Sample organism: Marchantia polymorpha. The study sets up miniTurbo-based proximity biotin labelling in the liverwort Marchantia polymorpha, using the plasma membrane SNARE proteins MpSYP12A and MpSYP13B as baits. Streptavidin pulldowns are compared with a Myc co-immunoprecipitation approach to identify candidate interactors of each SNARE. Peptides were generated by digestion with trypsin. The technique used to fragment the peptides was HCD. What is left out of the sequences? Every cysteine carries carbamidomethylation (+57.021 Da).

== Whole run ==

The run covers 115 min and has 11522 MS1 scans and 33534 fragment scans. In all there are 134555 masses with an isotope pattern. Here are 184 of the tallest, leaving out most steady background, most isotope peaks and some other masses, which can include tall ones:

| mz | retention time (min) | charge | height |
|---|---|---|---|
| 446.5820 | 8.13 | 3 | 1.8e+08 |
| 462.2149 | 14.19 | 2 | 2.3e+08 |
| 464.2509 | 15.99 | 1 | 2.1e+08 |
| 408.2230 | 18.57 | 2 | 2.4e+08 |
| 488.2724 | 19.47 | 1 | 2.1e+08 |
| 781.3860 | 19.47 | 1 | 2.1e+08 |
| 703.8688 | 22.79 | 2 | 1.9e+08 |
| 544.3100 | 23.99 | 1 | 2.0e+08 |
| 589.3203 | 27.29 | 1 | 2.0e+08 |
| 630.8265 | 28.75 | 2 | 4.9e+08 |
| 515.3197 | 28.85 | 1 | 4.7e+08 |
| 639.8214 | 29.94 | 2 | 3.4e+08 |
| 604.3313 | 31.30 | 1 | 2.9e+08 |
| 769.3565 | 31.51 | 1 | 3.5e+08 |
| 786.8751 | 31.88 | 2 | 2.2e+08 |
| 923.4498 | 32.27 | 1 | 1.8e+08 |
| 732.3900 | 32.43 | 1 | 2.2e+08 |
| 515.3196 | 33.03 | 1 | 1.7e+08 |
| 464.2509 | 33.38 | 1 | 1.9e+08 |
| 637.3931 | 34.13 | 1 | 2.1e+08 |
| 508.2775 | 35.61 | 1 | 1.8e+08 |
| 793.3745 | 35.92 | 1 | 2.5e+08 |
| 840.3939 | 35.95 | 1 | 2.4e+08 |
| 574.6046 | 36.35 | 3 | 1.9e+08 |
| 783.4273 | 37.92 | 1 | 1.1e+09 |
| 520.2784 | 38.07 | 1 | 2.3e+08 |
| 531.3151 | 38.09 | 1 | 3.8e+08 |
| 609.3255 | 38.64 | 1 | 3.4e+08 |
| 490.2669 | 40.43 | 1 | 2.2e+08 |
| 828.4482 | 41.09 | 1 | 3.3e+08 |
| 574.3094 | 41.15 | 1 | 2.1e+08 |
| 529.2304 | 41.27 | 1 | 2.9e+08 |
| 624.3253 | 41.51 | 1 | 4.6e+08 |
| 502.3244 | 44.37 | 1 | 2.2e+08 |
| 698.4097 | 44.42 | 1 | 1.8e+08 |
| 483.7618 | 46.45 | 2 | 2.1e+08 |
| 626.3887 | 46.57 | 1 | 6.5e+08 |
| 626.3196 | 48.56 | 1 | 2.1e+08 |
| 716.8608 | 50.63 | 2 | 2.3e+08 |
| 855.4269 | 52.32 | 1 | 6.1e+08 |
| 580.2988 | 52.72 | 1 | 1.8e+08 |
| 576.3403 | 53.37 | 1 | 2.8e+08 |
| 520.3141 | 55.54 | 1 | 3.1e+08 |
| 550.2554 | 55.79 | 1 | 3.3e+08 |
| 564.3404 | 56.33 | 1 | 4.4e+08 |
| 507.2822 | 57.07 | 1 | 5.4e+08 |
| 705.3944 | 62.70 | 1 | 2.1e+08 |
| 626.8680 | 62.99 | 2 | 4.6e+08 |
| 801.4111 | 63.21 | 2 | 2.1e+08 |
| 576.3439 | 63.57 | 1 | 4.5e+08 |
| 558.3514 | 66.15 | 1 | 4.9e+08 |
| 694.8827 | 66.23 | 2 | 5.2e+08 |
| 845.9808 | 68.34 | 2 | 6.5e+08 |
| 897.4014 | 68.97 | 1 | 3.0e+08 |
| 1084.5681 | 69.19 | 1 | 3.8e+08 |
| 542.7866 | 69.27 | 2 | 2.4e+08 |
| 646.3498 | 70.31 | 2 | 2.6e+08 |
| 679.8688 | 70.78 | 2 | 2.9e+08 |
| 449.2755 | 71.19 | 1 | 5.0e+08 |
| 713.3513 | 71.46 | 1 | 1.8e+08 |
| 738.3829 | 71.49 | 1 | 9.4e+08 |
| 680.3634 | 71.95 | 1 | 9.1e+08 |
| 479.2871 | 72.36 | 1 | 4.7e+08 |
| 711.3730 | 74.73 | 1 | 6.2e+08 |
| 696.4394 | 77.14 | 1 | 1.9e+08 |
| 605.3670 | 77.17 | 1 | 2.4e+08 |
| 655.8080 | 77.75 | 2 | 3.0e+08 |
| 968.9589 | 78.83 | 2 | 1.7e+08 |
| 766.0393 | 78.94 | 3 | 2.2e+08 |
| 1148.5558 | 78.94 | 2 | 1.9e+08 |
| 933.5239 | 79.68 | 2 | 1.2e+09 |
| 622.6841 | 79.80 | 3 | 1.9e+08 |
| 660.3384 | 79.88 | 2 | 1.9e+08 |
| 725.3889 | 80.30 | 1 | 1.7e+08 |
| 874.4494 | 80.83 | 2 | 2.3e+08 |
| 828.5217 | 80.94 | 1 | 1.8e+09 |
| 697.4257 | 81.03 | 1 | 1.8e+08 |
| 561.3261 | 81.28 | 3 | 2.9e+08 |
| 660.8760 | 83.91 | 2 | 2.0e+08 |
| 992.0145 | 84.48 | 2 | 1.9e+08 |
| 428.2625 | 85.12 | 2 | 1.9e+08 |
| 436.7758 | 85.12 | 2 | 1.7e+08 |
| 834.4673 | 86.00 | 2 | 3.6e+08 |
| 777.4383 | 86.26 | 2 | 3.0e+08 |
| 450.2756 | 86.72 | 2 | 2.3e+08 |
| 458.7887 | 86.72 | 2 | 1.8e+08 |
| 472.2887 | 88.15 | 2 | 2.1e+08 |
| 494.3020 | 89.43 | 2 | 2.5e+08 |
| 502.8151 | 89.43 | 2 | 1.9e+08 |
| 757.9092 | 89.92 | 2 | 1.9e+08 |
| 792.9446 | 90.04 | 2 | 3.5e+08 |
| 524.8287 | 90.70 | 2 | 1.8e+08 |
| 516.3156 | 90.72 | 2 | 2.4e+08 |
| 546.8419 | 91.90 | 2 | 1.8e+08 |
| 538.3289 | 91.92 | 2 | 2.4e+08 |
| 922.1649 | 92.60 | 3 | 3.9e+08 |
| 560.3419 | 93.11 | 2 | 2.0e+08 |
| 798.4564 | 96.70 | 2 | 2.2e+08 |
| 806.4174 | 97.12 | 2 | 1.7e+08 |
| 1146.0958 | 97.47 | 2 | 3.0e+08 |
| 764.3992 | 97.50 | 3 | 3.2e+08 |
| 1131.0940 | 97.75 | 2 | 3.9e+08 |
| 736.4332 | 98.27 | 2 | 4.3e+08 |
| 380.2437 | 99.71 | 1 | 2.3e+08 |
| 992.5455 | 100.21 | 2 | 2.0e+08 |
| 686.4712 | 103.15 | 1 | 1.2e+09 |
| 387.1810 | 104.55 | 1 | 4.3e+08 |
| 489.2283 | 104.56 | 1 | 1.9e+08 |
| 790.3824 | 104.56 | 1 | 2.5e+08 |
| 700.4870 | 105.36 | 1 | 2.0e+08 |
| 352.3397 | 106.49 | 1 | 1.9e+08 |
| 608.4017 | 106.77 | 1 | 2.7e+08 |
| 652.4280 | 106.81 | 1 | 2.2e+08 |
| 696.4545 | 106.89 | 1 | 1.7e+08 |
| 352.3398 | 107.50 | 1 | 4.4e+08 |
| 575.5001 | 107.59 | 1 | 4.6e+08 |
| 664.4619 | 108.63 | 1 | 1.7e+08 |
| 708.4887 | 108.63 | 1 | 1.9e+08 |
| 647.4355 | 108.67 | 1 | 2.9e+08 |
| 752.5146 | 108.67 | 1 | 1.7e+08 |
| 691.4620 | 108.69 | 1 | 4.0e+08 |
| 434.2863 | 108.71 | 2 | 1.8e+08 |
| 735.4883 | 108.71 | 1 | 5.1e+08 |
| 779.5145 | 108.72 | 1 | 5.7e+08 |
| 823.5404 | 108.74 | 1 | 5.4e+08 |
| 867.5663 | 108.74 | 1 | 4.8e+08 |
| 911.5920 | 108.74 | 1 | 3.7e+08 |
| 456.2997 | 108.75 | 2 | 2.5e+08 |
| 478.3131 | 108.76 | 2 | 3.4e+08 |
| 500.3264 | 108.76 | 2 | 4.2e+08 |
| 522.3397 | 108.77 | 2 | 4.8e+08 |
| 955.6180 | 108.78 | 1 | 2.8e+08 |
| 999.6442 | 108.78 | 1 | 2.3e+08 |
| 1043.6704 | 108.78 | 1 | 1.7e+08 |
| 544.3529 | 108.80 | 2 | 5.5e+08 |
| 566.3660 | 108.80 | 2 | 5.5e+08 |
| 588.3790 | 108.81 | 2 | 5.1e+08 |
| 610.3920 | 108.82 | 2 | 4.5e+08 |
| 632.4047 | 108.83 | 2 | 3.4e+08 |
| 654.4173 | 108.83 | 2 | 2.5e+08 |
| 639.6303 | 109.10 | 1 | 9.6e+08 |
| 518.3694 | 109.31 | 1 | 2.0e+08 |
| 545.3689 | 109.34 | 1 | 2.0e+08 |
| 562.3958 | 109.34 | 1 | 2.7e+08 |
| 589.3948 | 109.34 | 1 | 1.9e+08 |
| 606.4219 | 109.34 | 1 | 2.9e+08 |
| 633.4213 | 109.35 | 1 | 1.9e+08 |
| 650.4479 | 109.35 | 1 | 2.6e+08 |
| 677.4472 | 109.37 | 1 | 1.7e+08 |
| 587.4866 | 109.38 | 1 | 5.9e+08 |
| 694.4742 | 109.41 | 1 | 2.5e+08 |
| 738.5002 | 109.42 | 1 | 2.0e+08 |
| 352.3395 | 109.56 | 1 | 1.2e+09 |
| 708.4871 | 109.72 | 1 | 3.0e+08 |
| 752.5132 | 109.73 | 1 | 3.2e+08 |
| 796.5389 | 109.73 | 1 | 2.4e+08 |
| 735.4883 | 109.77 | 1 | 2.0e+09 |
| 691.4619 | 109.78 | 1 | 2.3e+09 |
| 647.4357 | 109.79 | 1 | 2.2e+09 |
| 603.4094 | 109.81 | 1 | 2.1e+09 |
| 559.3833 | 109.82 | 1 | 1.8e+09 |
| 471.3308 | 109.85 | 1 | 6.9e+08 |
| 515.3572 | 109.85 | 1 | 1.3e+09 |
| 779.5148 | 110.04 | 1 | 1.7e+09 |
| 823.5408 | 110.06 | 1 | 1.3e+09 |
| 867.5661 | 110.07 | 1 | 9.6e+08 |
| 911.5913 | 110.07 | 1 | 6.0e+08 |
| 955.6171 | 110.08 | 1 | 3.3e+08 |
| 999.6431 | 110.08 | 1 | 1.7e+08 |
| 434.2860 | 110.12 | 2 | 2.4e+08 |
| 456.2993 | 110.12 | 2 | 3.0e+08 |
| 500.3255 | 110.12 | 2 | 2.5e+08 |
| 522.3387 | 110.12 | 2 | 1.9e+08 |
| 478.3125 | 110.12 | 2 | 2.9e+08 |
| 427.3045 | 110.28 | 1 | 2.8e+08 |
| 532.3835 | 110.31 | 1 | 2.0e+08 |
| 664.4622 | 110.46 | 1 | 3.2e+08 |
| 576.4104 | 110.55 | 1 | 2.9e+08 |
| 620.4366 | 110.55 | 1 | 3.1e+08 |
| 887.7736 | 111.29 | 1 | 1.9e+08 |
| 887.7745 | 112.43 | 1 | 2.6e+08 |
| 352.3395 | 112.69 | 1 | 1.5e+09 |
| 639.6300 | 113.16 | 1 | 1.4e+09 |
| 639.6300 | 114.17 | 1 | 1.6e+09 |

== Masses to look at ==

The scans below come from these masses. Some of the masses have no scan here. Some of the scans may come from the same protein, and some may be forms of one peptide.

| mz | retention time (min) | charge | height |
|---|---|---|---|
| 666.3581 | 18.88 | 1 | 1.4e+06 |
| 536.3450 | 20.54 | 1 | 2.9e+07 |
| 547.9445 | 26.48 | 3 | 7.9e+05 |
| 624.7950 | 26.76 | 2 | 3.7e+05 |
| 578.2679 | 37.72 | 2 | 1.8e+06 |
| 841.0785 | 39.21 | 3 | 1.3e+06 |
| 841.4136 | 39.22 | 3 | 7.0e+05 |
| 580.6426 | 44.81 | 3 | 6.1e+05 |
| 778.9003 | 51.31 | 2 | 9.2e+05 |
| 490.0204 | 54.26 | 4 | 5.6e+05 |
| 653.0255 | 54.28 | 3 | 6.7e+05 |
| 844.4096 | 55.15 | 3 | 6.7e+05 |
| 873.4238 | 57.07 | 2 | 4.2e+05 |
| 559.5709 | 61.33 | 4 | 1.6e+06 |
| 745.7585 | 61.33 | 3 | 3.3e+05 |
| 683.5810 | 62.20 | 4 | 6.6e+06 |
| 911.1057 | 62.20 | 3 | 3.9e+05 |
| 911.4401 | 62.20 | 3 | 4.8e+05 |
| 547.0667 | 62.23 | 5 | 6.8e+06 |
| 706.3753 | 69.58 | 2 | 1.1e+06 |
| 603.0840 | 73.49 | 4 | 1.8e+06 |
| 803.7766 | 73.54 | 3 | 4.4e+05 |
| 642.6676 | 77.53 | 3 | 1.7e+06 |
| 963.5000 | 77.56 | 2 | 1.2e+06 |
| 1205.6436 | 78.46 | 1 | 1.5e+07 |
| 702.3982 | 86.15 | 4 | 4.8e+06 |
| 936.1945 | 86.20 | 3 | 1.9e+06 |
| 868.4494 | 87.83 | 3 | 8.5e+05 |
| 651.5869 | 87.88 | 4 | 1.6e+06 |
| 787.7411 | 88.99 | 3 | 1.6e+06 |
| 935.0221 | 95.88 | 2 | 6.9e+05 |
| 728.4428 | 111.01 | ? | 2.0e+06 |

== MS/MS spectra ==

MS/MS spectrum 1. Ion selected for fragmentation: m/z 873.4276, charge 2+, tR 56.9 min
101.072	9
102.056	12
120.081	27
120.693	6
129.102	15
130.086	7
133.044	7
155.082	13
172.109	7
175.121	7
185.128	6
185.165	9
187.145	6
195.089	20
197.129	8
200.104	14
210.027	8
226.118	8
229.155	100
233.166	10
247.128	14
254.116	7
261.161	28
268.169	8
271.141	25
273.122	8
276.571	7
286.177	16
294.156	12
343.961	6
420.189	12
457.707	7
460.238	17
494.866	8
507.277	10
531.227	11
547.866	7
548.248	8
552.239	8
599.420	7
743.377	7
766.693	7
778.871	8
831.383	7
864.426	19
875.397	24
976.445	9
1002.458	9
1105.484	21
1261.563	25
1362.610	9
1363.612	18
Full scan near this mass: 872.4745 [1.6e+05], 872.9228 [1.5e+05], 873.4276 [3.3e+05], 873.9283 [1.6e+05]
Proposed sequence: QAALTGVETPSMGEAQR [0.99]
Peak labels: a1+ = 101.072; imm E = 102.056; a2+ = 172.109; y1+ = 175.121; b2+ = 200.104; b3-NH3+ = 254.116; b3+ = 271.141; precursor-H2O++ = 864.426; y8+ = 875.397; y9+ = 976.445; y10+ = 1105.484; y12+ = 1261.563; y13+ = 1362.610

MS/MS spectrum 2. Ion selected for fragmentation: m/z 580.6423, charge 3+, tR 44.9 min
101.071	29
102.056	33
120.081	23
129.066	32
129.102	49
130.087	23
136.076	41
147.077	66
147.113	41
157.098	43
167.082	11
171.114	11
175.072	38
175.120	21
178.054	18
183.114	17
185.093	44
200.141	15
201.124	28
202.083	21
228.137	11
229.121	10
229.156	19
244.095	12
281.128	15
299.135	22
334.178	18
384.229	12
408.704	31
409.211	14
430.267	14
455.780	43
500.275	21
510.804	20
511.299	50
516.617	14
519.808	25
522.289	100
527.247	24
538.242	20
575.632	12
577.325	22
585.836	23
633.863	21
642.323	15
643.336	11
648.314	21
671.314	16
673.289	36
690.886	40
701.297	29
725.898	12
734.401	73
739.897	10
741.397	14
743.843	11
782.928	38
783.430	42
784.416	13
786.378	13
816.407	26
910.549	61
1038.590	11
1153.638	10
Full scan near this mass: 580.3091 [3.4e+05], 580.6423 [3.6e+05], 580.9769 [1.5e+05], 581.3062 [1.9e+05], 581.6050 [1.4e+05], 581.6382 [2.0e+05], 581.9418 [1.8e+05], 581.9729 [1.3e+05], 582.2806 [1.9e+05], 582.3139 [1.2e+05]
Proposed sequence: SSPSNLDQPNLRPSVK as its M+1 isotope [0.99]
Peak labels: imm Q = 101.071; y1-H2O+ = 129.102; y1-NH3+ = 130.087; a2+ = 147.077; y1+ = 147.113; b2+ = 175.072; y2-NH3+ = 229.156; internal PSN-H2O = 281.128; internal PSN = 299.135; y4+ = 430.267; y8++ = 455.780; y9-H2O++ = 510.804; y9-NH3++ = 511.299; y9++ = 519.808; y14+++ = 522.289; internal PSNLD = 527.247; y10++ = 577.325; y11++ = 633.863; y12++ = 690.886; y13++ = 734.401; y14++ = 782.928; y14++ 13C = 783.430; y8+ = 910.549; y10+ = 1153.638

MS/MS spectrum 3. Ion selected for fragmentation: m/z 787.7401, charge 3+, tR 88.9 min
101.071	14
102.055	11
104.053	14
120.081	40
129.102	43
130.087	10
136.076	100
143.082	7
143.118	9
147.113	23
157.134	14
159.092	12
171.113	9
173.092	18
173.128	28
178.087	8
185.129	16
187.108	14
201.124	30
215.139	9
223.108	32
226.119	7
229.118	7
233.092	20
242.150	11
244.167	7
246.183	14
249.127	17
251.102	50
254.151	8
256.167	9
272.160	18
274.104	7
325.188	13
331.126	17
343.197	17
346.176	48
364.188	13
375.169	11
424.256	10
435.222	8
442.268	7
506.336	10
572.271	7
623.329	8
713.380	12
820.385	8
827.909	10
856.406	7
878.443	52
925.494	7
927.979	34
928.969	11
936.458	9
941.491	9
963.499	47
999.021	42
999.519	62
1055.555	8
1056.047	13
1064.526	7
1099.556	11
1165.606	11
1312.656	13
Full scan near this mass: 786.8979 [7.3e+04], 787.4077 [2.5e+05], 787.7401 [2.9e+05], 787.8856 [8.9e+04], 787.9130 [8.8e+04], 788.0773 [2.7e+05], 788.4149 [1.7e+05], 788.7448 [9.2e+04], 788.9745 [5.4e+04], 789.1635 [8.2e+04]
Proposed sequence: YSIAAVTNDIFTKEDGEFLVK as its M+1 isotope [0.99]
Peak labels: imm E = 102.055; imm F = 120.081; y1-H2O+ = 129.102; y1-NH3+ = 130.087; imm Y = 136.076; internal AA = 143.082; internal AV-CO = 143.118; y1+ = 147.113; internal IA-CO = 157.134; internal AV = 171.113; internal SI-CO = 173.128; internal IA = 185.129; internal SI = 201.124; a2+ = 223.108; internal DI = 229.118; b2-H2O+ = 233.092; internal AAV = 242.150; y2+ = 246.183; b2+ = 251.102; internal SIA-H2O = 254.151; internal IAA = 256.167; internal SIA = 272.160; internal TND = 331.126; internal SIAA = 343.197; b3-H2O+ = 346.176; b3+ = 364.188; b4+ = 435.222; y4+ = 506.336; y12++ = 713.380; y14++ = 827.909; y15++ = 878.443; y16++ = 927.979; y8+ = 936.458; y17++ = 963.499; y18++ = 999.021; y18++ 13C = 999.519; y19++ = 1055.555; y10+ = 1165.606; y11+ = 1312.656

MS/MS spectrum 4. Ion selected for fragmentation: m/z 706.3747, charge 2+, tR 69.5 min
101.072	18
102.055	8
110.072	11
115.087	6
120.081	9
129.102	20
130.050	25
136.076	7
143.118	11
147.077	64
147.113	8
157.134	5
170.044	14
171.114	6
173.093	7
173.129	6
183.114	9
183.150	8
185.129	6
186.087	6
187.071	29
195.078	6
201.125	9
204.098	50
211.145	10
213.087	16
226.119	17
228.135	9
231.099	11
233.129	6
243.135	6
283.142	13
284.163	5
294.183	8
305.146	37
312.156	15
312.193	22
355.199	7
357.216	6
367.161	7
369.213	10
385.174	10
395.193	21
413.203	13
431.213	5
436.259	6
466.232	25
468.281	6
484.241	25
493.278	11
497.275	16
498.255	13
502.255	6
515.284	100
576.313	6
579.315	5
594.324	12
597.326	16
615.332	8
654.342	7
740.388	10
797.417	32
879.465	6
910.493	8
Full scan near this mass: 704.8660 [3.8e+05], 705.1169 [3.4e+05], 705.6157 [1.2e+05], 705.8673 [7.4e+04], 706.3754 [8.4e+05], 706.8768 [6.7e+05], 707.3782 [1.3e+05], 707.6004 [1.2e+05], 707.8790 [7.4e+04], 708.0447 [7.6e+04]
Proposed sequence: ETVTALGPQPLTGQ [0.99]
Peak labels: imm Q = 101.072; a1+ = 102.055; y1-NH3+ = 130.050; internal LG-CO = 143.118; y1+ = 147.077; internal AL-CO = 157.134; internal LG = 171.114; internal TA = 173.093; internal TV-CO = 173.129; internal TV-H2O = 183.114; internal PL-CO = 183.150; internal AL = 185.129; y2-H2O+ = 186.087; y2-NH3+ = 187.071; internal TV = 201.125; y2+ = 204.098; internal PL = 211.145; b2-H2O+ = 213.087; internal PQ = 226.119; b2+ = 231.099; internal GPQ = 283.142; internal PLT-H2O = 294.183; y3+ = 305.146; b3-H2O+ = 312.156; internal PLT = 312.193; internal PLTG = 369.213; b4-H2O+ = 413.203; b4+ = 431.213; internal PQPL = 436.259; b5-H2O+ = 484.241; y5-H2O+ = 497.275; y5-NH3+ = 498.255; b5+ = 502.255; y5+ = 515.284; internal PQPLTG = 594.324; b6-H2O+ = 597.326; b6+ = 615.332; b7-H2O+ = 654.342; y7+ = 740.388; y8+ = 797.417; b9-H2O+ = 879.465; y9+ = 910.493

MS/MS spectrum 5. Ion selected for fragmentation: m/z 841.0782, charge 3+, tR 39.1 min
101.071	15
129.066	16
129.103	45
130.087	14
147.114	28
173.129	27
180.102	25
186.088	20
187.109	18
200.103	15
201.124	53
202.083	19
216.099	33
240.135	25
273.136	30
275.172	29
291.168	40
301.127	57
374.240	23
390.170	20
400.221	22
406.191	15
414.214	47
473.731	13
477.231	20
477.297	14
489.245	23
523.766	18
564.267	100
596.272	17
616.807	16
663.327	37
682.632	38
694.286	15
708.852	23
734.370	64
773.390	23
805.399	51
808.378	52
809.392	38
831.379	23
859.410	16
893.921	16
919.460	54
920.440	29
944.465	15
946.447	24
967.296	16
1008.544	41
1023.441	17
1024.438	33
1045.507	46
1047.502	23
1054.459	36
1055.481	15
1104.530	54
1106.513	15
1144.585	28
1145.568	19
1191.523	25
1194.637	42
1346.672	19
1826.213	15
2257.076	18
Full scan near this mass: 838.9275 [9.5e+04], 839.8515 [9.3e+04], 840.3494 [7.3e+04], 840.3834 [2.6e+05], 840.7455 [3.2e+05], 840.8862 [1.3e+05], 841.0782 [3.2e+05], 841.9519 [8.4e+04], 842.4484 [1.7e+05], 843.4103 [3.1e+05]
Proposed sequence: VTGAASSKDEVVSNAGQNAAVSADGSK as its M+1 isotope [0.99]
Peak labels: imm Q = 101.071; internal GA = 129.066; y1-H2O+ = 129.103; y1-NH3+ = 130.087; y1+ = 147.114; a2+ = 173.129; internal NA = 186.088; internal VS = 187.109; internal GAA = 200.103; b2+ = 201.124; internal SN = 202.083; b3-H2O+ = 240.135; y3+ = 291.168; b5+ = 400.221; y4+ = 406.191; b10++ = 473.731; y5+ = 477.231; y6+ = 564.267; y7+ = 663.327; b15++ = 708.852; y8+ = 734.370; y9+ = 805.399; b19++ = 893.921; y10+ = 919.460; b20-H2O++ = 920.440; b10+ = 946.447; b11+ = 1045.507; y11+ = 1047.502; y12+ = 1104.530; b24-H2O++ = 1106.513; b12+ = 1144.585

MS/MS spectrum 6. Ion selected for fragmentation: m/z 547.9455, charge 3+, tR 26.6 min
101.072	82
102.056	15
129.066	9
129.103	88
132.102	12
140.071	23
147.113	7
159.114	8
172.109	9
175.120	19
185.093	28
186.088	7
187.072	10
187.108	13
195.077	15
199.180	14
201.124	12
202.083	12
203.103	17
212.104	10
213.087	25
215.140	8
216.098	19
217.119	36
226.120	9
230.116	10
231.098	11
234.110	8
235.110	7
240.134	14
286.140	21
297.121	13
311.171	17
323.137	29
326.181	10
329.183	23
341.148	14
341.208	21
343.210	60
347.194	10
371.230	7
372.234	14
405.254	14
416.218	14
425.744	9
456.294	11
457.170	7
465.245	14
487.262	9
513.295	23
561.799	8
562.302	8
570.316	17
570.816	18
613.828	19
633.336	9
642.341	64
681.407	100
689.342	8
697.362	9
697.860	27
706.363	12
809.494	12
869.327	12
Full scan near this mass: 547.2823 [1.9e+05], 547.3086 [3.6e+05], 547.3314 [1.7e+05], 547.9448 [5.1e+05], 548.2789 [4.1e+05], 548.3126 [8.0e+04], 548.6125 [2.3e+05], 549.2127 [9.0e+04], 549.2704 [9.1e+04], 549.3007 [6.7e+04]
Proposed sequence: ETQGSNSEKPQIPAR [0.99]
Peak labels: imm Q = 101.072; a1+ = 102.056; y3++ = 172.109; y1+ = 175.120; internal QG = 186.088; internal SN = 202.083; a2+ = 203.103; internal TQ-H2O = 212.104; b2-H2O+ = 213.087; internal PQ = 226.120; internal TQ = 230.116; b2+ = 231.098; y3-NH3+ = 326.181; b3-H2O+ = 341.148; y6++ = 341.208; y3+ = 343.210; y7++ = 405.254; y4+ = 456.294; y9++ = 513.295; y10-NH3++ = 561.799; y10-NH3++ 13C = 562.302; y10++ = 570.316; y10++ 13C = 570.816; y11++ = 613.828; y12-H2O++ = 633.336; y12++ = 642.341; y6+ = 681.407; y13-H2O++ = 697.362; y13-NH3++ = 697.860; y13++ = 706.363; y7+ = 809.494

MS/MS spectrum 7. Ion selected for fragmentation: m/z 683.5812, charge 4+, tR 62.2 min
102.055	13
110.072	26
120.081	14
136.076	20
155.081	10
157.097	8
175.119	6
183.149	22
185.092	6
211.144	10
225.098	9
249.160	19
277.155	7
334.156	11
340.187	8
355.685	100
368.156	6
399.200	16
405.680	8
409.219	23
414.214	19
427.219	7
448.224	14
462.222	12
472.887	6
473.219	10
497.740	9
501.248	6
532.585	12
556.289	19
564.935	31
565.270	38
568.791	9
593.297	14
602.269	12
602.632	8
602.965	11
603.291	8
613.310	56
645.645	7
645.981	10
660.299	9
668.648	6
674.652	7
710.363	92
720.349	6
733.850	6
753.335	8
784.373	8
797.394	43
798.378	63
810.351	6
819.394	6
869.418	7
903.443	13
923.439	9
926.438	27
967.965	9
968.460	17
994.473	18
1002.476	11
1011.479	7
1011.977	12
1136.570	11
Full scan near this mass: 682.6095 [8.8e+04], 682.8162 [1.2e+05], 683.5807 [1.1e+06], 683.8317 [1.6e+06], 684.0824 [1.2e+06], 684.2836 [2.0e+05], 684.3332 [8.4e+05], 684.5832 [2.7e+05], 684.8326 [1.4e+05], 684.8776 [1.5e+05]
Proposed sequence: IYHSHDGLAPHTHEPLESPGFFSR [0.99]
Peak labels: imm E = 102.055; imm H = 110.072; imm F = 120.081; imm Y = 136.076; internal PG = 155.081; internal SP-CO = 157.097; y1+ = 175.119; internal PL-CO = 183.149; internal SP = 185.092; internal PL = 211.144; internal HS = 225.098; a2+ = 249.160; b2+ = 277.155; internal EPL = 340.187; y6++ = 355.685; internal THE = 368.156; y7++ = 399.200; b7++ = 405.680; y3+ = 409.219; b3+ = 414.214; internal PLES = 427.219; b8++ = 462.222; b9++ = 497.740; b4+ = 501.248; b14+++ = 532.585; y4+ = 556.289; b15+++ = 564.935; b15+++ 13C = 565.270; y10++ = 568.791; internal PHTHE = 602.269; b16+++ = 602.632; b16+++ 13C = 602.965; y5+ = 613.310; b17+++ = 645.645; b17+++ 13C = 645.981; b18+++ = 674.652; y6+ = 710.363; b13++ = 733.850; b6+ = 753.335; y7+ = 797.394; b14++ = 798.378; b7+ = 810.351; y15++ = 869.418; b16++ = 903.443; b8+ = 923.439; y8+ = 926.438; b17++ = 967.965; b17++ 13C = 968.460; b9+ = 994.473; b18-H2O++ = 1002.476; b18++ = 1011.479; b18++ 13C = 1011.977; y10+ = 1136.570

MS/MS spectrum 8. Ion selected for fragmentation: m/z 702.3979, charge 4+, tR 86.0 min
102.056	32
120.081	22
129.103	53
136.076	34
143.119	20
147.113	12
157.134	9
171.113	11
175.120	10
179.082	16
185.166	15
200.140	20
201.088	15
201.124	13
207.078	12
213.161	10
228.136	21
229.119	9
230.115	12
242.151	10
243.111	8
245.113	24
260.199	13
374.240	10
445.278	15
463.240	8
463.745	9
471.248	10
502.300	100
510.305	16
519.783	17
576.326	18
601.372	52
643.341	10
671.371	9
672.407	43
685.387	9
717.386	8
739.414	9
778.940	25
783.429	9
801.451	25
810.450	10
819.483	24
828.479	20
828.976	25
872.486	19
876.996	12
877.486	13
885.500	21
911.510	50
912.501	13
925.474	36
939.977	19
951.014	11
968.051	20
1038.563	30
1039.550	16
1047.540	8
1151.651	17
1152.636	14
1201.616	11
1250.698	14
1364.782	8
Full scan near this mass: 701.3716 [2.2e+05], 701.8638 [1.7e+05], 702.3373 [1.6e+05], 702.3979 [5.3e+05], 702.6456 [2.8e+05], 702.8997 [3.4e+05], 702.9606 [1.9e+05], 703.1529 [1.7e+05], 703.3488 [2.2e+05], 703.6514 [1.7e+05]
Proposed sequence: KGGPGITQADLLVINKTDLAEAVGANLK [0.99]
Peak labels: imm E = 102.056; y1-H2O+ = 129.103; internal GI-CO = 143.119; y1+ = 147.113; internal GI = 171.113; internal LV-CO = 185.166; internal IN-CO = 200.140; internal AE = 201.088; internal DL-CO = 201.124; internal LV = 213.161; internal IN = 228.136; internal DL = 229.119; internal TQ = 230.115; internal GAN = 243.111; y2+ = 260.199; y3+ = 374.240; y4+ = 445.278; b10++ = 463.240; b10++ 13C = 463.745; y5+ = 502.300; b6+ = 510.305; b11++ = 519.783; b12++ = 576.326; y6+ = 601.372; y7+ = 672.407; b8+ = 739.414; y15++ = 778.940; y8-H2O+ = 783.429; y8+ = 801.451; b9+ = 810.450; y16++ = 828.479; y16++ 13C = 828.976; y9+ = 872.486; b18++ = 911.510; b10+ = 925.474; b19++ = 968.051; b11+ = 1038.563; b12+ = 1151.651; b13+ = 1250.698

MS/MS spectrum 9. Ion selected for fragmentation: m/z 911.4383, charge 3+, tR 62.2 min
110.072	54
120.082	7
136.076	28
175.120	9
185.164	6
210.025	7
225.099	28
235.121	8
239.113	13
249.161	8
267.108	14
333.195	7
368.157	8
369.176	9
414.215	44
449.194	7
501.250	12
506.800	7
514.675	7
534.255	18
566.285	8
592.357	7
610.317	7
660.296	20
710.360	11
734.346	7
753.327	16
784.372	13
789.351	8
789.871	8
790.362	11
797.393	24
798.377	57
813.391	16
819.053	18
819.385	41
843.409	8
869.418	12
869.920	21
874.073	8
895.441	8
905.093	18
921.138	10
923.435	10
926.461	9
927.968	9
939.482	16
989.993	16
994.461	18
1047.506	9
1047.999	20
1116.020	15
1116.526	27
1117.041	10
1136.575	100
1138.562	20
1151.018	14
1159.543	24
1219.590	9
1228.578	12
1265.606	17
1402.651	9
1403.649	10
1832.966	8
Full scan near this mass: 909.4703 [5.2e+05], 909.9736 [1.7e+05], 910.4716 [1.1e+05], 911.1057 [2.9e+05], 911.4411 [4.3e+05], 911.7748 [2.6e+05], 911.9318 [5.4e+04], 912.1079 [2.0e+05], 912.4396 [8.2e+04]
Proposed sequence: IYHSHDGLAPHTHEPLESPGFFSR as its M+1 isotope [0.99]
Peak labels: imm H = 110.072; imm F = 120.082; imm Y = 136.076; y1+ = 175.120; internal HS = 225.099; internal HT = 239.113; a2+ = 249.161; internal HE = 267.108; b6-H2O++ = 368.157; b3+ = 414.215; b4+ = 501.250; y6+ = 710.360; b6+ = 753.327; b14-H2O++ = 789.351; y7+ = 797.393; b14++ = 798.377; y22+++ = 819.053; y22+++ 13C = 819.385; y15++ = 869.418; y15++ 13C = 869.920; a8+ = 895.441; precursor-H2O+++ = 905.093; b8+ = 923.435; y18++ = 989.993; b9+ = 994.461; y19++ = 1047.506; y19++ 13C = 1047.999; y20++ = 1116.020; y20++ 13C = 1116.526; y10+ = 1136.575; y21-NH3++ = 1151.018; y21++ = 1159.543; y22-NH3++ = 1219.590; b11+ = 1228.578; y11+ = 1265.606; y12+ = 1402.651; y12+ 13C = 1403.649

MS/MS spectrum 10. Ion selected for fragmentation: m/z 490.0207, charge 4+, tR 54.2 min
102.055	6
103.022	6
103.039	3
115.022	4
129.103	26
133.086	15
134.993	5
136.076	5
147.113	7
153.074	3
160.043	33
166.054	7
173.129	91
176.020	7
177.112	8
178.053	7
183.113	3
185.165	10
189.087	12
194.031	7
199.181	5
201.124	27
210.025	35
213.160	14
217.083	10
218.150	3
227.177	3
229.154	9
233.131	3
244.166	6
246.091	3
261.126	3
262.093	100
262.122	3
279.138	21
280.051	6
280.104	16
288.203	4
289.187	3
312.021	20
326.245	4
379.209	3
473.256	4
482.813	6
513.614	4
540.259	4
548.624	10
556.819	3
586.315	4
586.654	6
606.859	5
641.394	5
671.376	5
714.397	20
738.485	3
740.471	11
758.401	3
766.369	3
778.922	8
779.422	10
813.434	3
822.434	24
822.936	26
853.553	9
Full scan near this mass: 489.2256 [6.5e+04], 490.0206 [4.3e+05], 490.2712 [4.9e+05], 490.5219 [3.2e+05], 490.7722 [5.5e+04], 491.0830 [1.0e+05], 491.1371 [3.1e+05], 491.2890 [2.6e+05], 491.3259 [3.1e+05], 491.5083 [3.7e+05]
Proposed sequence: SLISESEVARKPEIEAAK [0.99]
Peak labels: imm E = 102.055; y1-H2O+ = 129.103; y1+ = 147.113; a2+ = 173.129; b2-H2O+ = 183.113; b2+ = 201.124; y2+ = 218.150; y3+ = 289.187; y7++ = 379.209; y15+++ = 548.624; y10++ = 556.819; y16+++ = 586.315; y16+++ 13C = 586.654; y13++ = 714.397; y14++ = 778.922; y14++ 13C = 779.422; y15-H2O++ = 813.434; y15++ = 822.434; y15++ 13C = 822.936

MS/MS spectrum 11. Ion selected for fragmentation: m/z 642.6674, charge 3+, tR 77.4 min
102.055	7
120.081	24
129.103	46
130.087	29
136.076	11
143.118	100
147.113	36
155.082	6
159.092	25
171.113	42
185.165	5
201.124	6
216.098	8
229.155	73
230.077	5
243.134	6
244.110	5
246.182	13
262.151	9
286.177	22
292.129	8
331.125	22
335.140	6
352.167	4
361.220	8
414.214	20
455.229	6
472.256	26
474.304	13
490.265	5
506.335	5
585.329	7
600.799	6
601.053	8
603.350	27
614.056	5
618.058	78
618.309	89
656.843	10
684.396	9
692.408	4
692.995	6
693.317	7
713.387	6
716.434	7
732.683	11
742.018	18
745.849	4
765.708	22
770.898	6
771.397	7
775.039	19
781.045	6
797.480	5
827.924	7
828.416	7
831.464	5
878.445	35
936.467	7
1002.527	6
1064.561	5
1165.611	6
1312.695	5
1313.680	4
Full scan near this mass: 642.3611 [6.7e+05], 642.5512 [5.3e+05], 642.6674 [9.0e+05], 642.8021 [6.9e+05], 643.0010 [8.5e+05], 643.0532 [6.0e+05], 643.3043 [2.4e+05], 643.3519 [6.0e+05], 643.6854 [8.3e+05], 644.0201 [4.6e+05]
Proposed sequence: AVTNDIFTKEDGEFLVK [0.99]
Peak labels: imm E = 102.055; imm F = 120.081; y1-H2O+ = 129.103; y1-NH3+ = 130.087; a2+ = 143.118; y1+ = 147.113; b2+ = 171.113; y2-NH3+ = 229.155; y2+ = 246.182; internal TND = 331.125; y4+ = 506.335; y11++ = 656.843; y12++ = 713.387; y13++ = 770.898; y13++ 13C = 771.397; y14++ = 827.924; y15++ = 878.445; y8+ = 936.467; y9+ = 1064.561; y10+ = 1165.611

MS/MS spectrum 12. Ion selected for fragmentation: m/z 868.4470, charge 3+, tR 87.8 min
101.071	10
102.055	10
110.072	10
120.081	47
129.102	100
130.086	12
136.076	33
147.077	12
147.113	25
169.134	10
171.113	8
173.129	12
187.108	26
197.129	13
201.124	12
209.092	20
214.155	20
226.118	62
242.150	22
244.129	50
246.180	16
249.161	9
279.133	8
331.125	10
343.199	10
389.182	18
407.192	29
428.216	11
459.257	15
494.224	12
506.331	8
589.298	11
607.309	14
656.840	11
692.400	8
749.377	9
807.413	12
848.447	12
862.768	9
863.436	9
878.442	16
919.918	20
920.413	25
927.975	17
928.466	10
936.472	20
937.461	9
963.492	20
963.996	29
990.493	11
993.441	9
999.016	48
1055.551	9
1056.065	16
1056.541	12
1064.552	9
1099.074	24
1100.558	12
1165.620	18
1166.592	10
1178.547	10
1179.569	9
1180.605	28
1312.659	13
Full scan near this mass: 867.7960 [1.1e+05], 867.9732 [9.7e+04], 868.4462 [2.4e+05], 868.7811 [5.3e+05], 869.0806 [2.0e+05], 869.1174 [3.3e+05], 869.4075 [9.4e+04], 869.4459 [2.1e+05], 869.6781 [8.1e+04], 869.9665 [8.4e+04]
Against scan 11, this peptide measures about 677.34 Da heavier. The peaks in common include that scan's y1+, y2+, y4+, y8+, y9+, y10+, y11++ and y15++. Moved by the same mass: that scan's b2+ to 848.447 (b8+ here).
Proposed sequence: DKYSIAAVTNDIFTKEDGEFLVK [0.99]
Peak labels: imm E = 102.055; imm F = 120.081; y1-H2O+ = 129.102; y1-NH3+ = 130.086; imm Y = 136.076; y1+ = 147.113; internal AV = 171.113; internal SI-CO = 173.129; internal SI = 201.124; b2-H2O+ = 226.118; internal AAV = 242.150; b2+ = 244.129; y2+ = 246.180; internal TND = 331.125; internal SIAA = 343.199; b3-H2O+ = 389.182; b3+ = 407.192; b4+ = 494.224; y4+ = 506.331; b5-H2O+ = 589.298; b5+ = 607.309; y11++ = 656.840; y6+ = 692.400; b7+ = 749.377; y7+ = 807.413; b8+ = 848.447; precursor-NH3+++ = 862.768; y15++ = 878.442; y16++ = 927.975; y8+ = 936.472; y17++ = 963.492; y17++ 13C = 963.996; y18-NH3++ = 990.493; y18++ = 999.016; y19++ = 1055.551; y9+ = 1064.552; y20++ = 1099.074; y10+ = 1165.620; b11+ = 1178.547; b21++ = 1179.569; y21++ = 1180.605; y11+ = 1312.659

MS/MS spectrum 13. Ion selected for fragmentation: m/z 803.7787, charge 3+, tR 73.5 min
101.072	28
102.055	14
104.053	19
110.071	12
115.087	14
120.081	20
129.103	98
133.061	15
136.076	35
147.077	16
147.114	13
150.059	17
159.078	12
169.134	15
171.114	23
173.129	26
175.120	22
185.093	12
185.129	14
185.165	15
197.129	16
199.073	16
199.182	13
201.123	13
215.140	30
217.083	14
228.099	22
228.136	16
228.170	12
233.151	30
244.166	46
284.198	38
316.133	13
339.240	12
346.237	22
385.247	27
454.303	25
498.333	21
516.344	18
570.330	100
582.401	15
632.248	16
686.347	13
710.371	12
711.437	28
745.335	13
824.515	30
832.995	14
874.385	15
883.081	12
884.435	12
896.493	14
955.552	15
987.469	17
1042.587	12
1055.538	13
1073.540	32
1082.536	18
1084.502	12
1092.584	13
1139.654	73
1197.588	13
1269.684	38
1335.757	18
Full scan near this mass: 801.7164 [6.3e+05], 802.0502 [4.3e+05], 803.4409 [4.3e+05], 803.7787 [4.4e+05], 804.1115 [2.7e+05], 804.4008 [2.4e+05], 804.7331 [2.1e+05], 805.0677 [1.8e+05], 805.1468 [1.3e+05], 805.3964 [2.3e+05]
Proposed sequence: ASSEQEIVKTPVPSMLEKPLPK as its M+1 isotope [0.99]
Peak labels: imm Q = 101.072; imm E = 102.055; imm M = 104.053; y1-H2O+ = 129.103; y1+ = 147.114; b2+ = 159.078; b3-H2O+ = 228.099; y2+ = 244.166; internal PSM = 316.133; y3-H2O+ = 339.240; y4+ = 454.303; y10++ = 570.330; y5+ = 582.401; b6+ = 632.248; y6+ = 711.437; b7+ = 745.335; y7+ = 824.515; y8+ = 955.552; y9+ = 1042.587; b10-H2O+ = 1055.538; b10+ = 1073.540; y10+ = 1139.654; b12+ = 1269.684; y12+ = 1335.757

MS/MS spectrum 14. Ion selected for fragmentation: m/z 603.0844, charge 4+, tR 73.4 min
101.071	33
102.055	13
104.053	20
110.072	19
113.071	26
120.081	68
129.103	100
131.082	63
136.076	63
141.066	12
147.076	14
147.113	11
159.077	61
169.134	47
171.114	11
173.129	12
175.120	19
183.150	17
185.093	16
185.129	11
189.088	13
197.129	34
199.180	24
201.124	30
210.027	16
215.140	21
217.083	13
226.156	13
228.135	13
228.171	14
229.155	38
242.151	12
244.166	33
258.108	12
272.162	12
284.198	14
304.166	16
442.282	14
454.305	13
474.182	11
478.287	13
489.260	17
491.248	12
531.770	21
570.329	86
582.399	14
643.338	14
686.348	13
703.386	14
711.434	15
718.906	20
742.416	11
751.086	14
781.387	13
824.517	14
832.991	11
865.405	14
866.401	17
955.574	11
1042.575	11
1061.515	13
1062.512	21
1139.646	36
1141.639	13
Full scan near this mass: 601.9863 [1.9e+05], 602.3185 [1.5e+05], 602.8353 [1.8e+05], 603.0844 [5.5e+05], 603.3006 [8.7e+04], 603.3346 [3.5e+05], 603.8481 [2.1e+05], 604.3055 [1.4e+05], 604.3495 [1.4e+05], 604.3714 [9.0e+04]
Proposed sequence: ASSEQEIVKTPVPSMLEKPLPK as its M+1 isotope [0.90]
Peak labels: imm Q = 101.071; imm E = 102.055; imm M = 104.053; y1-H2O+ = 129.103; a2+ = 131.082; b2-H2O+ = 141.066; y1+ = 147.113; b2+ = 159.077; y2-H2O+ = 226.156; y2+ = 244.166; y4+ = 454.305; internal SEQE = 474.182; y8++ = 478.287; y10++ = 570.329; y5+ = 582.399; y6+ = 711.434; y13++ = 718.906; y7+ = 824.517; y8+ = 955.574; y10+ = 1139.646

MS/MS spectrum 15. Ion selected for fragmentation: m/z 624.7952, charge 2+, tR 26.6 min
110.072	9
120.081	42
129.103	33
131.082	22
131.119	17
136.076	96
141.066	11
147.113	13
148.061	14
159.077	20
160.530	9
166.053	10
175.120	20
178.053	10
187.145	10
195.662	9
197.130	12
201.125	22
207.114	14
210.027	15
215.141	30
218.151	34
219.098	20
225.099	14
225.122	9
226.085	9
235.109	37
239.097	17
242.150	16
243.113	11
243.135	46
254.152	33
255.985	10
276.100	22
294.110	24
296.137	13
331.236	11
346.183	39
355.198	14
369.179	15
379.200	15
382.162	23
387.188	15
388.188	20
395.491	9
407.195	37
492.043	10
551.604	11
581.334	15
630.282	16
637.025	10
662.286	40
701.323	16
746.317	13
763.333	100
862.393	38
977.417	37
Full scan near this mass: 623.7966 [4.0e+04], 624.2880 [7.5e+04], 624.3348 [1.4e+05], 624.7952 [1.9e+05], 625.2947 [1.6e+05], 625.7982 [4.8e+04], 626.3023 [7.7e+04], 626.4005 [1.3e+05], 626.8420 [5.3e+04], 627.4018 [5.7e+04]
Proposed sequence: GTLDVTSNDGNR [0.99]
Peak labels: a2+ = 131.082; b2-H2O+ = 141.066; b2+ = 159.077; y1+ = 175.120; b3-H2O+ = 254.152; y3+ = 346.183; b4-H2O+ = 369.179; b4+ = 387.188; y6+ = 662.286; y7-NH3+ = 746.317; y7+ = 763.333; y8+ = 862.393; y9+ = 977.417

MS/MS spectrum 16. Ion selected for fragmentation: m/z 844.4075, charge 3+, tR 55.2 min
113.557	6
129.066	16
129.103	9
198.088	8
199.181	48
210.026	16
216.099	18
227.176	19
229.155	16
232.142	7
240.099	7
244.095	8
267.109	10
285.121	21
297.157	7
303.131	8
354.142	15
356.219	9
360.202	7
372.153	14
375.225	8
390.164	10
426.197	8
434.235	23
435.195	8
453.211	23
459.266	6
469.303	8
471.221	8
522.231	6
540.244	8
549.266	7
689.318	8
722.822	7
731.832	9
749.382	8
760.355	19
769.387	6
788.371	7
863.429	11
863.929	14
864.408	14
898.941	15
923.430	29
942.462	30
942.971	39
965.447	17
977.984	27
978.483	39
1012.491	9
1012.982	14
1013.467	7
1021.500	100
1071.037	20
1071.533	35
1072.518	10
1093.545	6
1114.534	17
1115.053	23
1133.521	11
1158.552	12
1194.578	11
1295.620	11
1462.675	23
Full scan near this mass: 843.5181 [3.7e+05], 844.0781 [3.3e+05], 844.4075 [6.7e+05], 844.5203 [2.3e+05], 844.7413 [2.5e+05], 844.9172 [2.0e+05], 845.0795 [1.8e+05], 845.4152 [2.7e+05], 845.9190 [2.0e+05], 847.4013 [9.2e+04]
Proposed sequence: AGSSSVSASASTLETTKTDVTDSTAR as its M+1 isotope [0.99]
Peak labels: b2+ = 129.066; b3-H2O+ = 198.088; b3+ = 216.099; b4-H2O+ = 285.121; b4+ = 303.131; b5-H2O+ = 372.153; b5+ = 390.164; y4+ = 434.235; b6-H2O+ = 471.221; y5+ = 549.266; y7+ = 749.382; y14++ = 769.387; y16++ = 863.429; y16++ 13C = 863.929; y8+ = 864.408; y17++ = 898.941; y18++ = 942.462; y18++ 13C = 942.971; y9+ = 965.447; y19++ = 977.984; y19++ 13C = 978.483; y20-H2O++ = 1012.491; y20-NH3++ = 1012.982; y20++ = 1021.500; y21++ = 1071.037; y21++ 13C = 1071.533; y10+ = 1093.545; y22++ = 1114.534; y11+ = 1194.578; y12+ = 1295.620

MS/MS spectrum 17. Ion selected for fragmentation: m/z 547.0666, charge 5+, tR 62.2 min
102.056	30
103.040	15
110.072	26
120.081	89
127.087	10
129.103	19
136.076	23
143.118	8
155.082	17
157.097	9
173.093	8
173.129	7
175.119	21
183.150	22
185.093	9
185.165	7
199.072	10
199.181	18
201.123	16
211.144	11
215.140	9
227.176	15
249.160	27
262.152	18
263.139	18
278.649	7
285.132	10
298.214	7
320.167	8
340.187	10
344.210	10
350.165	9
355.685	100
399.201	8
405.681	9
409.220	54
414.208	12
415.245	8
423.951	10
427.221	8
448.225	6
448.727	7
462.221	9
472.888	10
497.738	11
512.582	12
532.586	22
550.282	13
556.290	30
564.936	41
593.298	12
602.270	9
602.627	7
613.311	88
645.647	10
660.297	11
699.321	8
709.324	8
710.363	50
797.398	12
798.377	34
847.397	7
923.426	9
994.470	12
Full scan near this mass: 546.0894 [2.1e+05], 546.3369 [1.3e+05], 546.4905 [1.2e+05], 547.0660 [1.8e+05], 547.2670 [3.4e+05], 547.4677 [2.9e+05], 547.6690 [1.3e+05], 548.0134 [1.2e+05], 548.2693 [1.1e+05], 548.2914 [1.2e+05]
The same neutral mass as scan 7, at another charge and at about the same time. Recurring here: that scan's y1+, y3+, y4+, y5+, y6+, y6++, y7+ and y7++.
Proposed sequence: IYHSHDGLAPHTHEPLESPGFFSR [0.99]
Peak labels: imm E = 102.056; imm H = 110.072; imm F = 120.081; internal PG-CO = 127.087; imm Y = 136.076; internal PG = 155.082; internal SP-CO = 157.097; y1+ = 175.119; internal PL-CO = 183.150; internal SP = 185.093; internal PL = 211.144; a2+ = 249.160; y2+ = 262.152; y4++ = 278.649; internal EPL = 340.187; y6++ = 355.685; y7++ = 399.201; b7++ = 405.681; y3+ = 409.220; b3+ = 414.208; internal PLES = 427.221; b8++ = 462.221; b9++ = 497.738; b14+++ = 532.586; y4+ = 556.290; b15+++ = 564.936; internal PHTHE = 602.270; b16+++ = 602.627; y5+ = 613.311; b17+++ = 645.647; internal PHTHEP = 699.321; y6+ = 710.363; y7+ = 797.398; b14++ = 798.377; b8+ = 923.426; b9+ = 994.470

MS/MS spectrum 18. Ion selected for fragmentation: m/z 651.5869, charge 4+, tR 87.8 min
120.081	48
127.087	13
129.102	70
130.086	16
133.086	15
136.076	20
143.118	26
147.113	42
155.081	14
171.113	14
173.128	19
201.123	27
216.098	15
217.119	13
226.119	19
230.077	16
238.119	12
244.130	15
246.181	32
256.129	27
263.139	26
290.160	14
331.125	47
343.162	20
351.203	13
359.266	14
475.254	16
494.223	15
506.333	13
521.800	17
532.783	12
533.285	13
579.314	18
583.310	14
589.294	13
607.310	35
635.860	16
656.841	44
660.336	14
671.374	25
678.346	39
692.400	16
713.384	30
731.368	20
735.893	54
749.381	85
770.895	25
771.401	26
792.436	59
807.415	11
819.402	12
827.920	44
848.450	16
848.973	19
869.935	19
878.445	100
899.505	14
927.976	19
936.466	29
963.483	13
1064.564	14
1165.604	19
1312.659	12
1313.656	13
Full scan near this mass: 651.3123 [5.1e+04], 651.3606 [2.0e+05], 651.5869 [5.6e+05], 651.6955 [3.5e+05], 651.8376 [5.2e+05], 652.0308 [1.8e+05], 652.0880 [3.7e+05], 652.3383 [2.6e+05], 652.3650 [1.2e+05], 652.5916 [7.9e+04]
Same neutral mass as scan 12, at another charge and at about the same time. The peaks in common include that scan's y8+, y9+, y10+, y11+, y11++, y15++, y16++ and y17++.
Proposed sequence: DKYSIAAVTNDIFTKEDGEFLVK [0.99]
Peak labels: imm F = 120.081; y1-H2O+ = 129.102; y1-NH3+ = 130.086; imm Y = 136.076; internal AV-CO = 143.118; y1+ = 147.113; internal AV = 171.113; internal SI-CO = 173.128; internal SI = 201.123; internal TN = 216.098; b2-H2O+ = 226.119; internal ND = 230.077; b2+ = 244.130; y2+ = 246.181; internal TND = 331.125; internal NDI = 343.162; y3+ = 359.266; b9++ = 475.254; b4+ = 494.223; y4+ = 506.333; y9++ = 532.783; y9++ 13C = 533.285; a5+ = 579.314; y10++ = 583.310; b5-H2O+ = 589.294; b5+ = 607.310; y11++ = 656.841; b6-H2O+ = 660.336; b6+ = 678.346; y6+ = 692.400; y12++ = 713.384; b7-H2O+ = 731.368; b7+ = 749.381; y13++ = 770.895; y13++ 13C = 771.401; y7+ = 807.415; y14-NH3++ = 819.402; y14++ = 827.920; b8+ = 848.450; y15-NH3++ = 869.935; y15++ = 878.445; y16++ = 927.976; y8+ = 936.466; y17++ = 963.483; y9+ = 1064.564; y10+ = 1165.604; y11+ = 1312.659; y11+ 13C = 1313.656

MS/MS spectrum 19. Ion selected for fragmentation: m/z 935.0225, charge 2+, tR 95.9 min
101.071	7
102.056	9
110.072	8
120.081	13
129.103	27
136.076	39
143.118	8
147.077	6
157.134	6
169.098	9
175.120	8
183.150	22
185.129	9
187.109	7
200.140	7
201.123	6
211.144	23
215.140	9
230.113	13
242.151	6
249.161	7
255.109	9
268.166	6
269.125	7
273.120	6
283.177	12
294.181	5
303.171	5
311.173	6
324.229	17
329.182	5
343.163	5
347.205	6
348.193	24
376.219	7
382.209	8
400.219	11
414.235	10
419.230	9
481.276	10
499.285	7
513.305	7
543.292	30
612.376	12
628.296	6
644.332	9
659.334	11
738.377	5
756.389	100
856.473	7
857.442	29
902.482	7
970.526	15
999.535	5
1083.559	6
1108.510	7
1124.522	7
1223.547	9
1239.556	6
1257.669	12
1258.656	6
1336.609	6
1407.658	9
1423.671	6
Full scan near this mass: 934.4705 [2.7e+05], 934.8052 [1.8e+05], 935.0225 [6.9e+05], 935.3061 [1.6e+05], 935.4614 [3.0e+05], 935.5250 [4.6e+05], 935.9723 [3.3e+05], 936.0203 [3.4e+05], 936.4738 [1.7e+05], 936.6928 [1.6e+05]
Proposed sequence: GAISALVSSLLTPPGETQK [0.99]
Peak labels: a2+ = 101.071; imm E = 102.056; y1-H2O+ = 129.103; b3+ = 242.151; b4-H2O+ = 311.173; b4+ = 329.182; y3+ = 376.219; b5-H2O+ = 382.209; b5+ = 400.219; b6+ = 513.305; b7+ = 612.376; y6+ = 659.334; y7-H2O+ = 738.377; y7+ = 756.389; y8+ = 857.442; y9+ = 970.526; y12+ = 1257.669
Probable second peptide in the scan: LAYVALDFEQELDTSR [z=2] - y1+ = 175.120; b2+ = 185.129; b3+ = 348.193; y9+ = 1124.522; y10+ = 1239.556; y12+ = 1423.671

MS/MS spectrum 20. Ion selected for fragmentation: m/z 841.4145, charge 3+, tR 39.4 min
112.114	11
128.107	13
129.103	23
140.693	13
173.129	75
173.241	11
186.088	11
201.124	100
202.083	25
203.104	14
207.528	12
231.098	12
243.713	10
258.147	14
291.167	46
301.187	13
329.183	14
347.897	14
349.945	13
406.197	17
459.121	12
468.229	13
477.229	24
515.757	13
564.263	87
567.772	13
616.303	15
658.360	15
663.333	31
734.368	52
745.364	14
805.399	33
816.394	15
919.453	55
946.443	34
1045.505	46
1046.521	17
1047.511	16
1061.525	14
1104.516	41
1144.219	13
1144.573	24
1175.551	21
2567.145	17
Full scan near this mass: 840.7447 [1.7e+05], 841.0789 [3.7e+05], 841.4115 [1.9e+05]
Proposed sequence: VTGAASSKDEVVSNAGQNAAVSADGSK as its M+2 isotope [0.99]
Peak labels: y1-H2O+ = 129.103; a2+ = 173.129; internal NA = 186.088; b2+ = 201.124; internal SN = 202.083; b3+ = 258.147; y3+ = 291.167; a4+ = 301.187; b4+ = 329.183; y4+ = 406.197; y5+ = 477.229; y6+ = 564.263; b13++ = 616.303; y7+ = 663.333; y8+ = 734.368; y9+ = 805.399; y10+ = 919.453; b10+ = 946.443; b11+ = 1045.505; y11+ = 1047.511; y12+ = 1104.516; b12+ = 1144.573; y13+ = 1175.551

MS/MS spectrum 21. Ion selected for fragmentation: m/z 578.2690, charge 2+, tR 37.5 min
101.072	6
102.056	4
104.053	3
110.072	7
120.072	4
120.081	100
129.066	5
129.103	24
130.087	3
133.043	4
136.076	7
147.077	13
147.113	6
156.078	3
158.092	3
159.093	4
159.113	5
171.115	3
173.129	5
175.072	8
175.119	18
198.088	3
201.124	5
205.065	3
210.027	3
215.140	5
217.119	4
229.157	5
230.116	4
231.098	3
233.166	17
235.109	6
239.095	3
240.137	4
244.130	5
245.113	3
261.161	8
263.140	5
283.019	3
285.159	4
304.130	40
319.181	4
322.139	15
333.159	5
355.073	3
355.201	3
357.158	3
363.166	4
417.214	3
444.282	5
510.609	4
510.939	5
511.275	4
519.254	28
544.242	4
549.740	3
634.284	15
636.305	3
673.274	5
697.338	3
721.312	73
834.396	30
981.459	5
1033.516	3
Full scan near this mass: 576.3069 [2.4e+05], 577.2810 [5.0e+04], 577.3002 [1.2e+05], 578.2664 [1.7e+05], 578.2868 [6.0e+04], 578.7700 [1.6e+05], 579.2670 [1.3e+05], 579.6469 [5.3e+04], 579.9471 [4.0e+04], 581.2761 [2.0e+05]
Proposed sequence: SSFLSDGSAER [0.99]
Peak labels: imm E = 102.056; imm F = 120.081; a2+ = 147.077; y1-NH3+ = 158.092; internal LS-CO = 173.129; b2+ = 175.072; y1+ = 175.119; internal LS = 201.124; internal FL-CO = 233.166; internal SF = 235.109; internal FL = 261.161; b3-H2O+ = 304.130; b3+ = 322.139; b4-H2O+ = 417.214; y5+ = 519.254; y6+ = 634.284; y7+ = 721.312; y8+ = 834.396; y9+ = 981.459

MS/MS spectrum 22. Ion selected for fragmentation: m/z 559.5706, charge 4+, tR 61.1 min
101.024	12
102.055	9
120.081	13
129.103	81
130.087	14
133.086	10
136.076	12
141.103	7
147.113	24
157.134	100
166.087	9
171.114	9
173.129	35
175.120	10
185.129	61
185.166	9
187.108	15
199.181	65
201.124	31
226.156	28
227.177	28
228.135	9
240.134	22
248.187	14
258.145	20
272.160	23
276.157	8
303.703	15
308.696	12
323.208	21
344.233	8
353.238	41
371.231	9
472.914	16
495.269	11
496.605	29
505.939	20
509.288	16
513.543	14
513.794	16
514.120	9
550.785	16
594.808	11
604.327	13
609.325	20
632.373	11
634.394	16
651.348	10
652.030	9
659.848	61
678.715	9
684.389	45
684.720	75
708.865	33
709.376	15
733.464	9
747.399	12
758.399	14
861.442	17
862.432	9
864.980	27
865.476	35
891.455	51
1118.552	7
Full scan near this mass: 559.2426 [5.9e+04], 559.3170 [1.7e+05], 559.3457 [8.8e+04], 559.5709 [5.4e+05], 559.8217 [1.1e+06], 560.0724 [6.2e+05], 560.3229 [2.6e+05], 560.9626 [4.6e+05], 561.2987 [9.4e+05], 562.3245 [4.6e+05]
Proposed sequence: LAPPKPTLVTVEKEQSGALEK [0.99]
Peak labels: imm E = 102.055; y1-H2O+ = 129.103; y1-NH3+ = 130.087; y1+ = 147.113; a2+ = 157.134; b2+ = 185.129; y2-H2O+ = 258.145; y2+ = 276.157; internal PPK = 323.208; y3-H2O+ = 371.231; y9++ = 495.269; y19++++ = 513.543; y19++++ 13C = 513.794; y10-H2O++ = 550.785; y6+ = 604.327; y11++ = 609.325; internal PPKPTL = 634.394; y18+++ = 652.030; y12++ = 659.848; y19+++ = 684.389; y19+++ 13C = 684.720; y13++ = 709.376; y8+ = 861.442; y16++ = 864.980; y16++ 13C = 865.476; y10+ = 1118.552

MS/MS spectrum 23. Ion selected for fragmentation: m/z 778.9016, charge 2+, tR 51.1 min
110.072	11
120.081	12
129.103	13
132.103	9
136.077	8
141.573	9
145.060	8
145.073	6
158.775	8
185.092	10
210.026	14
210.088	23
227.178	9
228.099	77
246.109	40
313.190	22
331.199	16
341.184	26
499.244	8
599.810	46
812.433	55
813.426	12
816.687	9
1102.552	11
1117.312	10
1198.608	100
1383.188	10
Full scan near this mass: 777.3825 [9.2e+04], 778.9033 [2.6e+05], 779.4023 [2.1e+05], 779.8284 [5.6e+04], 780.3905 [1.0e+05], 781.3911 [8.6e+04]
Proposed sequence: GSTLPSTTPNPSLER [0.85]
Peak labels: b2+ = 145.060; internal PS = 185.092; b3-H2O+ = 228.099; b3+ = 246.109; b4-H2O+ = 341.184; y9-NH3++ = 499.244; y11++ = 599.810; y7+ = 812.433; y11+ = 1198.608

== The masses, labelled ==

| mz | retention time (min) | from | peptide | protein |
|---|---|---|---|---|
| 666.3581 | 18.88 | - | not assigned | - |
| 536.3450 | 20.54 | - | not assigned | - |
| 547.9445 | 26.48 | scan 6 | ETQGSNSEKPQIPAR | Uncharacterized protein (A0AAF6BFM4) |
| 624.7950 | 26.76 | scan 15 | GTLDVTSNDGNR | Uncharacterized protein (A0AAF6BFM4) |
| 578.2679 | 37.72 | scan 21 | SSFLSDGSAER | Uncharacterized protein (A0AAF6BFM4) |
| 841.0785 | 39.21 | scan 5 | VTGAASSKDEVVSNAGQNAAVSADGSK as its M+1 isotope | Uncharacterized protein (A0AAF6BFM4) |
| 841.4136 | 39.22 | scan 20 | VTGAASSKDEVVSNAGQNAAVSADGSK as its M+2 isotope | Uncharacterized protein (A0AAF6BFM4) |
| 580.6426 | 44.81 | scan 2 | SSPSNLDQPNLRPSVK as its M+1 isotope | Uncharacterized protein (A0AAF6BFM4) |
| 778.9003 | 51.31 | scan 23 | GSTLPSTTPNPSLER | Uncharacterized protein (A0AAF6BFM4) |
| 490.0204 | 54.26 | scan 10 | SLISESEVARKPEIEAAK | Uncharacterized protein (A0AAF6BFM4) |
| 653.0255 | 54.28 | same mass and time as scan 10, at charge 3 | SLISESEVARKPEIEAAK | Uncharacterized protein (A0AAF6BFM4) |
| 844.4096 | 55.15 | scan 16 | AGSSSVSASASTLETTKTDVTDSTAR as its M+1 isotope | Uncharacterized protein (A0AAF6BFM4) |
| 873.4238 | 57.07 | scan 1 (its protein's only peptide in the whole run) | QAALTGVETPSMGEAQR | ABC transporter domain-containing protein (A0A176W2H0) (rests on one peptide) |
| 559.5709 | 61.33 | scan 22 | LAPPKPTLVTVEKEQSGALEK | Uncharacterized protein (A0AAF6BFM4) |
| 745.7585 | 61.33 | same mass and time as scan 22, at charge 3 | LAPPKPTLVTVEKEQSGALEK | Uncharacterized protein (A0AAF6BFM4) |
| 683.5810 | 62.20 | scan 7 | IYHSHDGLAPHTHEPLESPGFFSR | Urease accessory protein G (A0A176VYN0) |
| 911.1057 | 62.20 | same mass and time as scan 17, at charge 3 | IYHSHDGLAPHTHEPLESPGFFSR | Urease accessory protein G (A0A176VYN0) |
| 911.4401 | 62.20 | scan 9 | IYHSHDGLAPHTHEPLESPGFFSR as its M+1 isotope | Urease accessory protein G (A0A176VYN0) |
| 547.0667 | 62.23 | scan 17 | IYHSHDGLAPHTHEPLESPGFFSR | Urease accessory protein G (A0A176VYN0) |
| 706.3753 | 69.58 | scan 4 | ETVTALGPQPLTGQ | Uncharacterized protein (A0AAF6BFM4) |
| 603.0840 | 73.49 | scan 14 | ASSEQEIVKTPVPSMLEKPLPK as its M+1 isotope | Uncharacterized protein (A0AAF6BFM4) |
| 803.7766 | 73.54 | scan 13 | ASSEQEIVKTPVPSMLEKPLPK as its M+1 isotope | Uncharacterized protein (A0AAF6BFM4) |
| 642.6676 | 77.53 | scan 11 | AVTNDIFTKEDGEFLVK | Urease accessory protein G (A0A176VYN0) |
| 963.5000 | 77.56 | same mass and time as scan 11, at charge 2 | AVTNDIFTKEDGEFLVK | Urease accessory protein G (A0A176VYN0) |
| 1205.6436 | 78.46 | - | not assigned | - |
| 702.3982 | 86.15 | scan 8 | KGGPGITQADLLVINKTDLAEAVGANLK | Urease accessory protein G (A0A176VYN0) |
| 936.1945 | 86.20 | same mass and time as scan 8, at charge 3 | KGGPGITQADLLVINKTDLAEAVGANLK | Urease accessory protein G (A0A176VYN0) |
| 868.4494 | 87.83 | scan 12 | DKYSIAAVTNDIFTKEDGEFLVK | Urease accessory protein G (A0A176VYN0) |
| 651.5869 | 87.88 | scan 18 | DKYSIAAVTNDIFTKEDGEFLVK | Urease accessory protein G (A0A176VYN0) |
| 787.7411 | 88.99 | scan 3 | YSIAAVTNDIFTKEDGEFLVK as its M+1 isotope | Urease accessory protein G (A0A176VYN0) |
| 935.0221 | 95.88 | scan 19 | GAISALVSSLLTPPGETQK | Uncharacterized protein (A0AAF6BFM4) |
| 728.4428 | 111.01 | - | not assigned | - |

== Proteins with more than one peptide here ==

- Scans 2, 4, 5, 6, 10, 13, 14, 15, 16, 19, 20, 21, 22 and 23: 12 peptides of Uncharacterized protein (Mp_5g06580, A0AAF6BFM4). These scans cover residues 2945-2956, 3457-3471, 3523-3537, 3755-3768, 3779-3800, 3806-3831, 3906-3923, 3941-3956, 4030-4056, 4251-4269, 4329-4339 and 4342-4362 of its 7993 residues.
- Scans 3, 7, 8, 9, 11, 12, 17 and 18: 5 peptides of Urease accessory protein G (AXG93_2145s1800, A0A176VYN0). These scans cover residues 48-71, 111-133 and 214-241 of its 343 residues.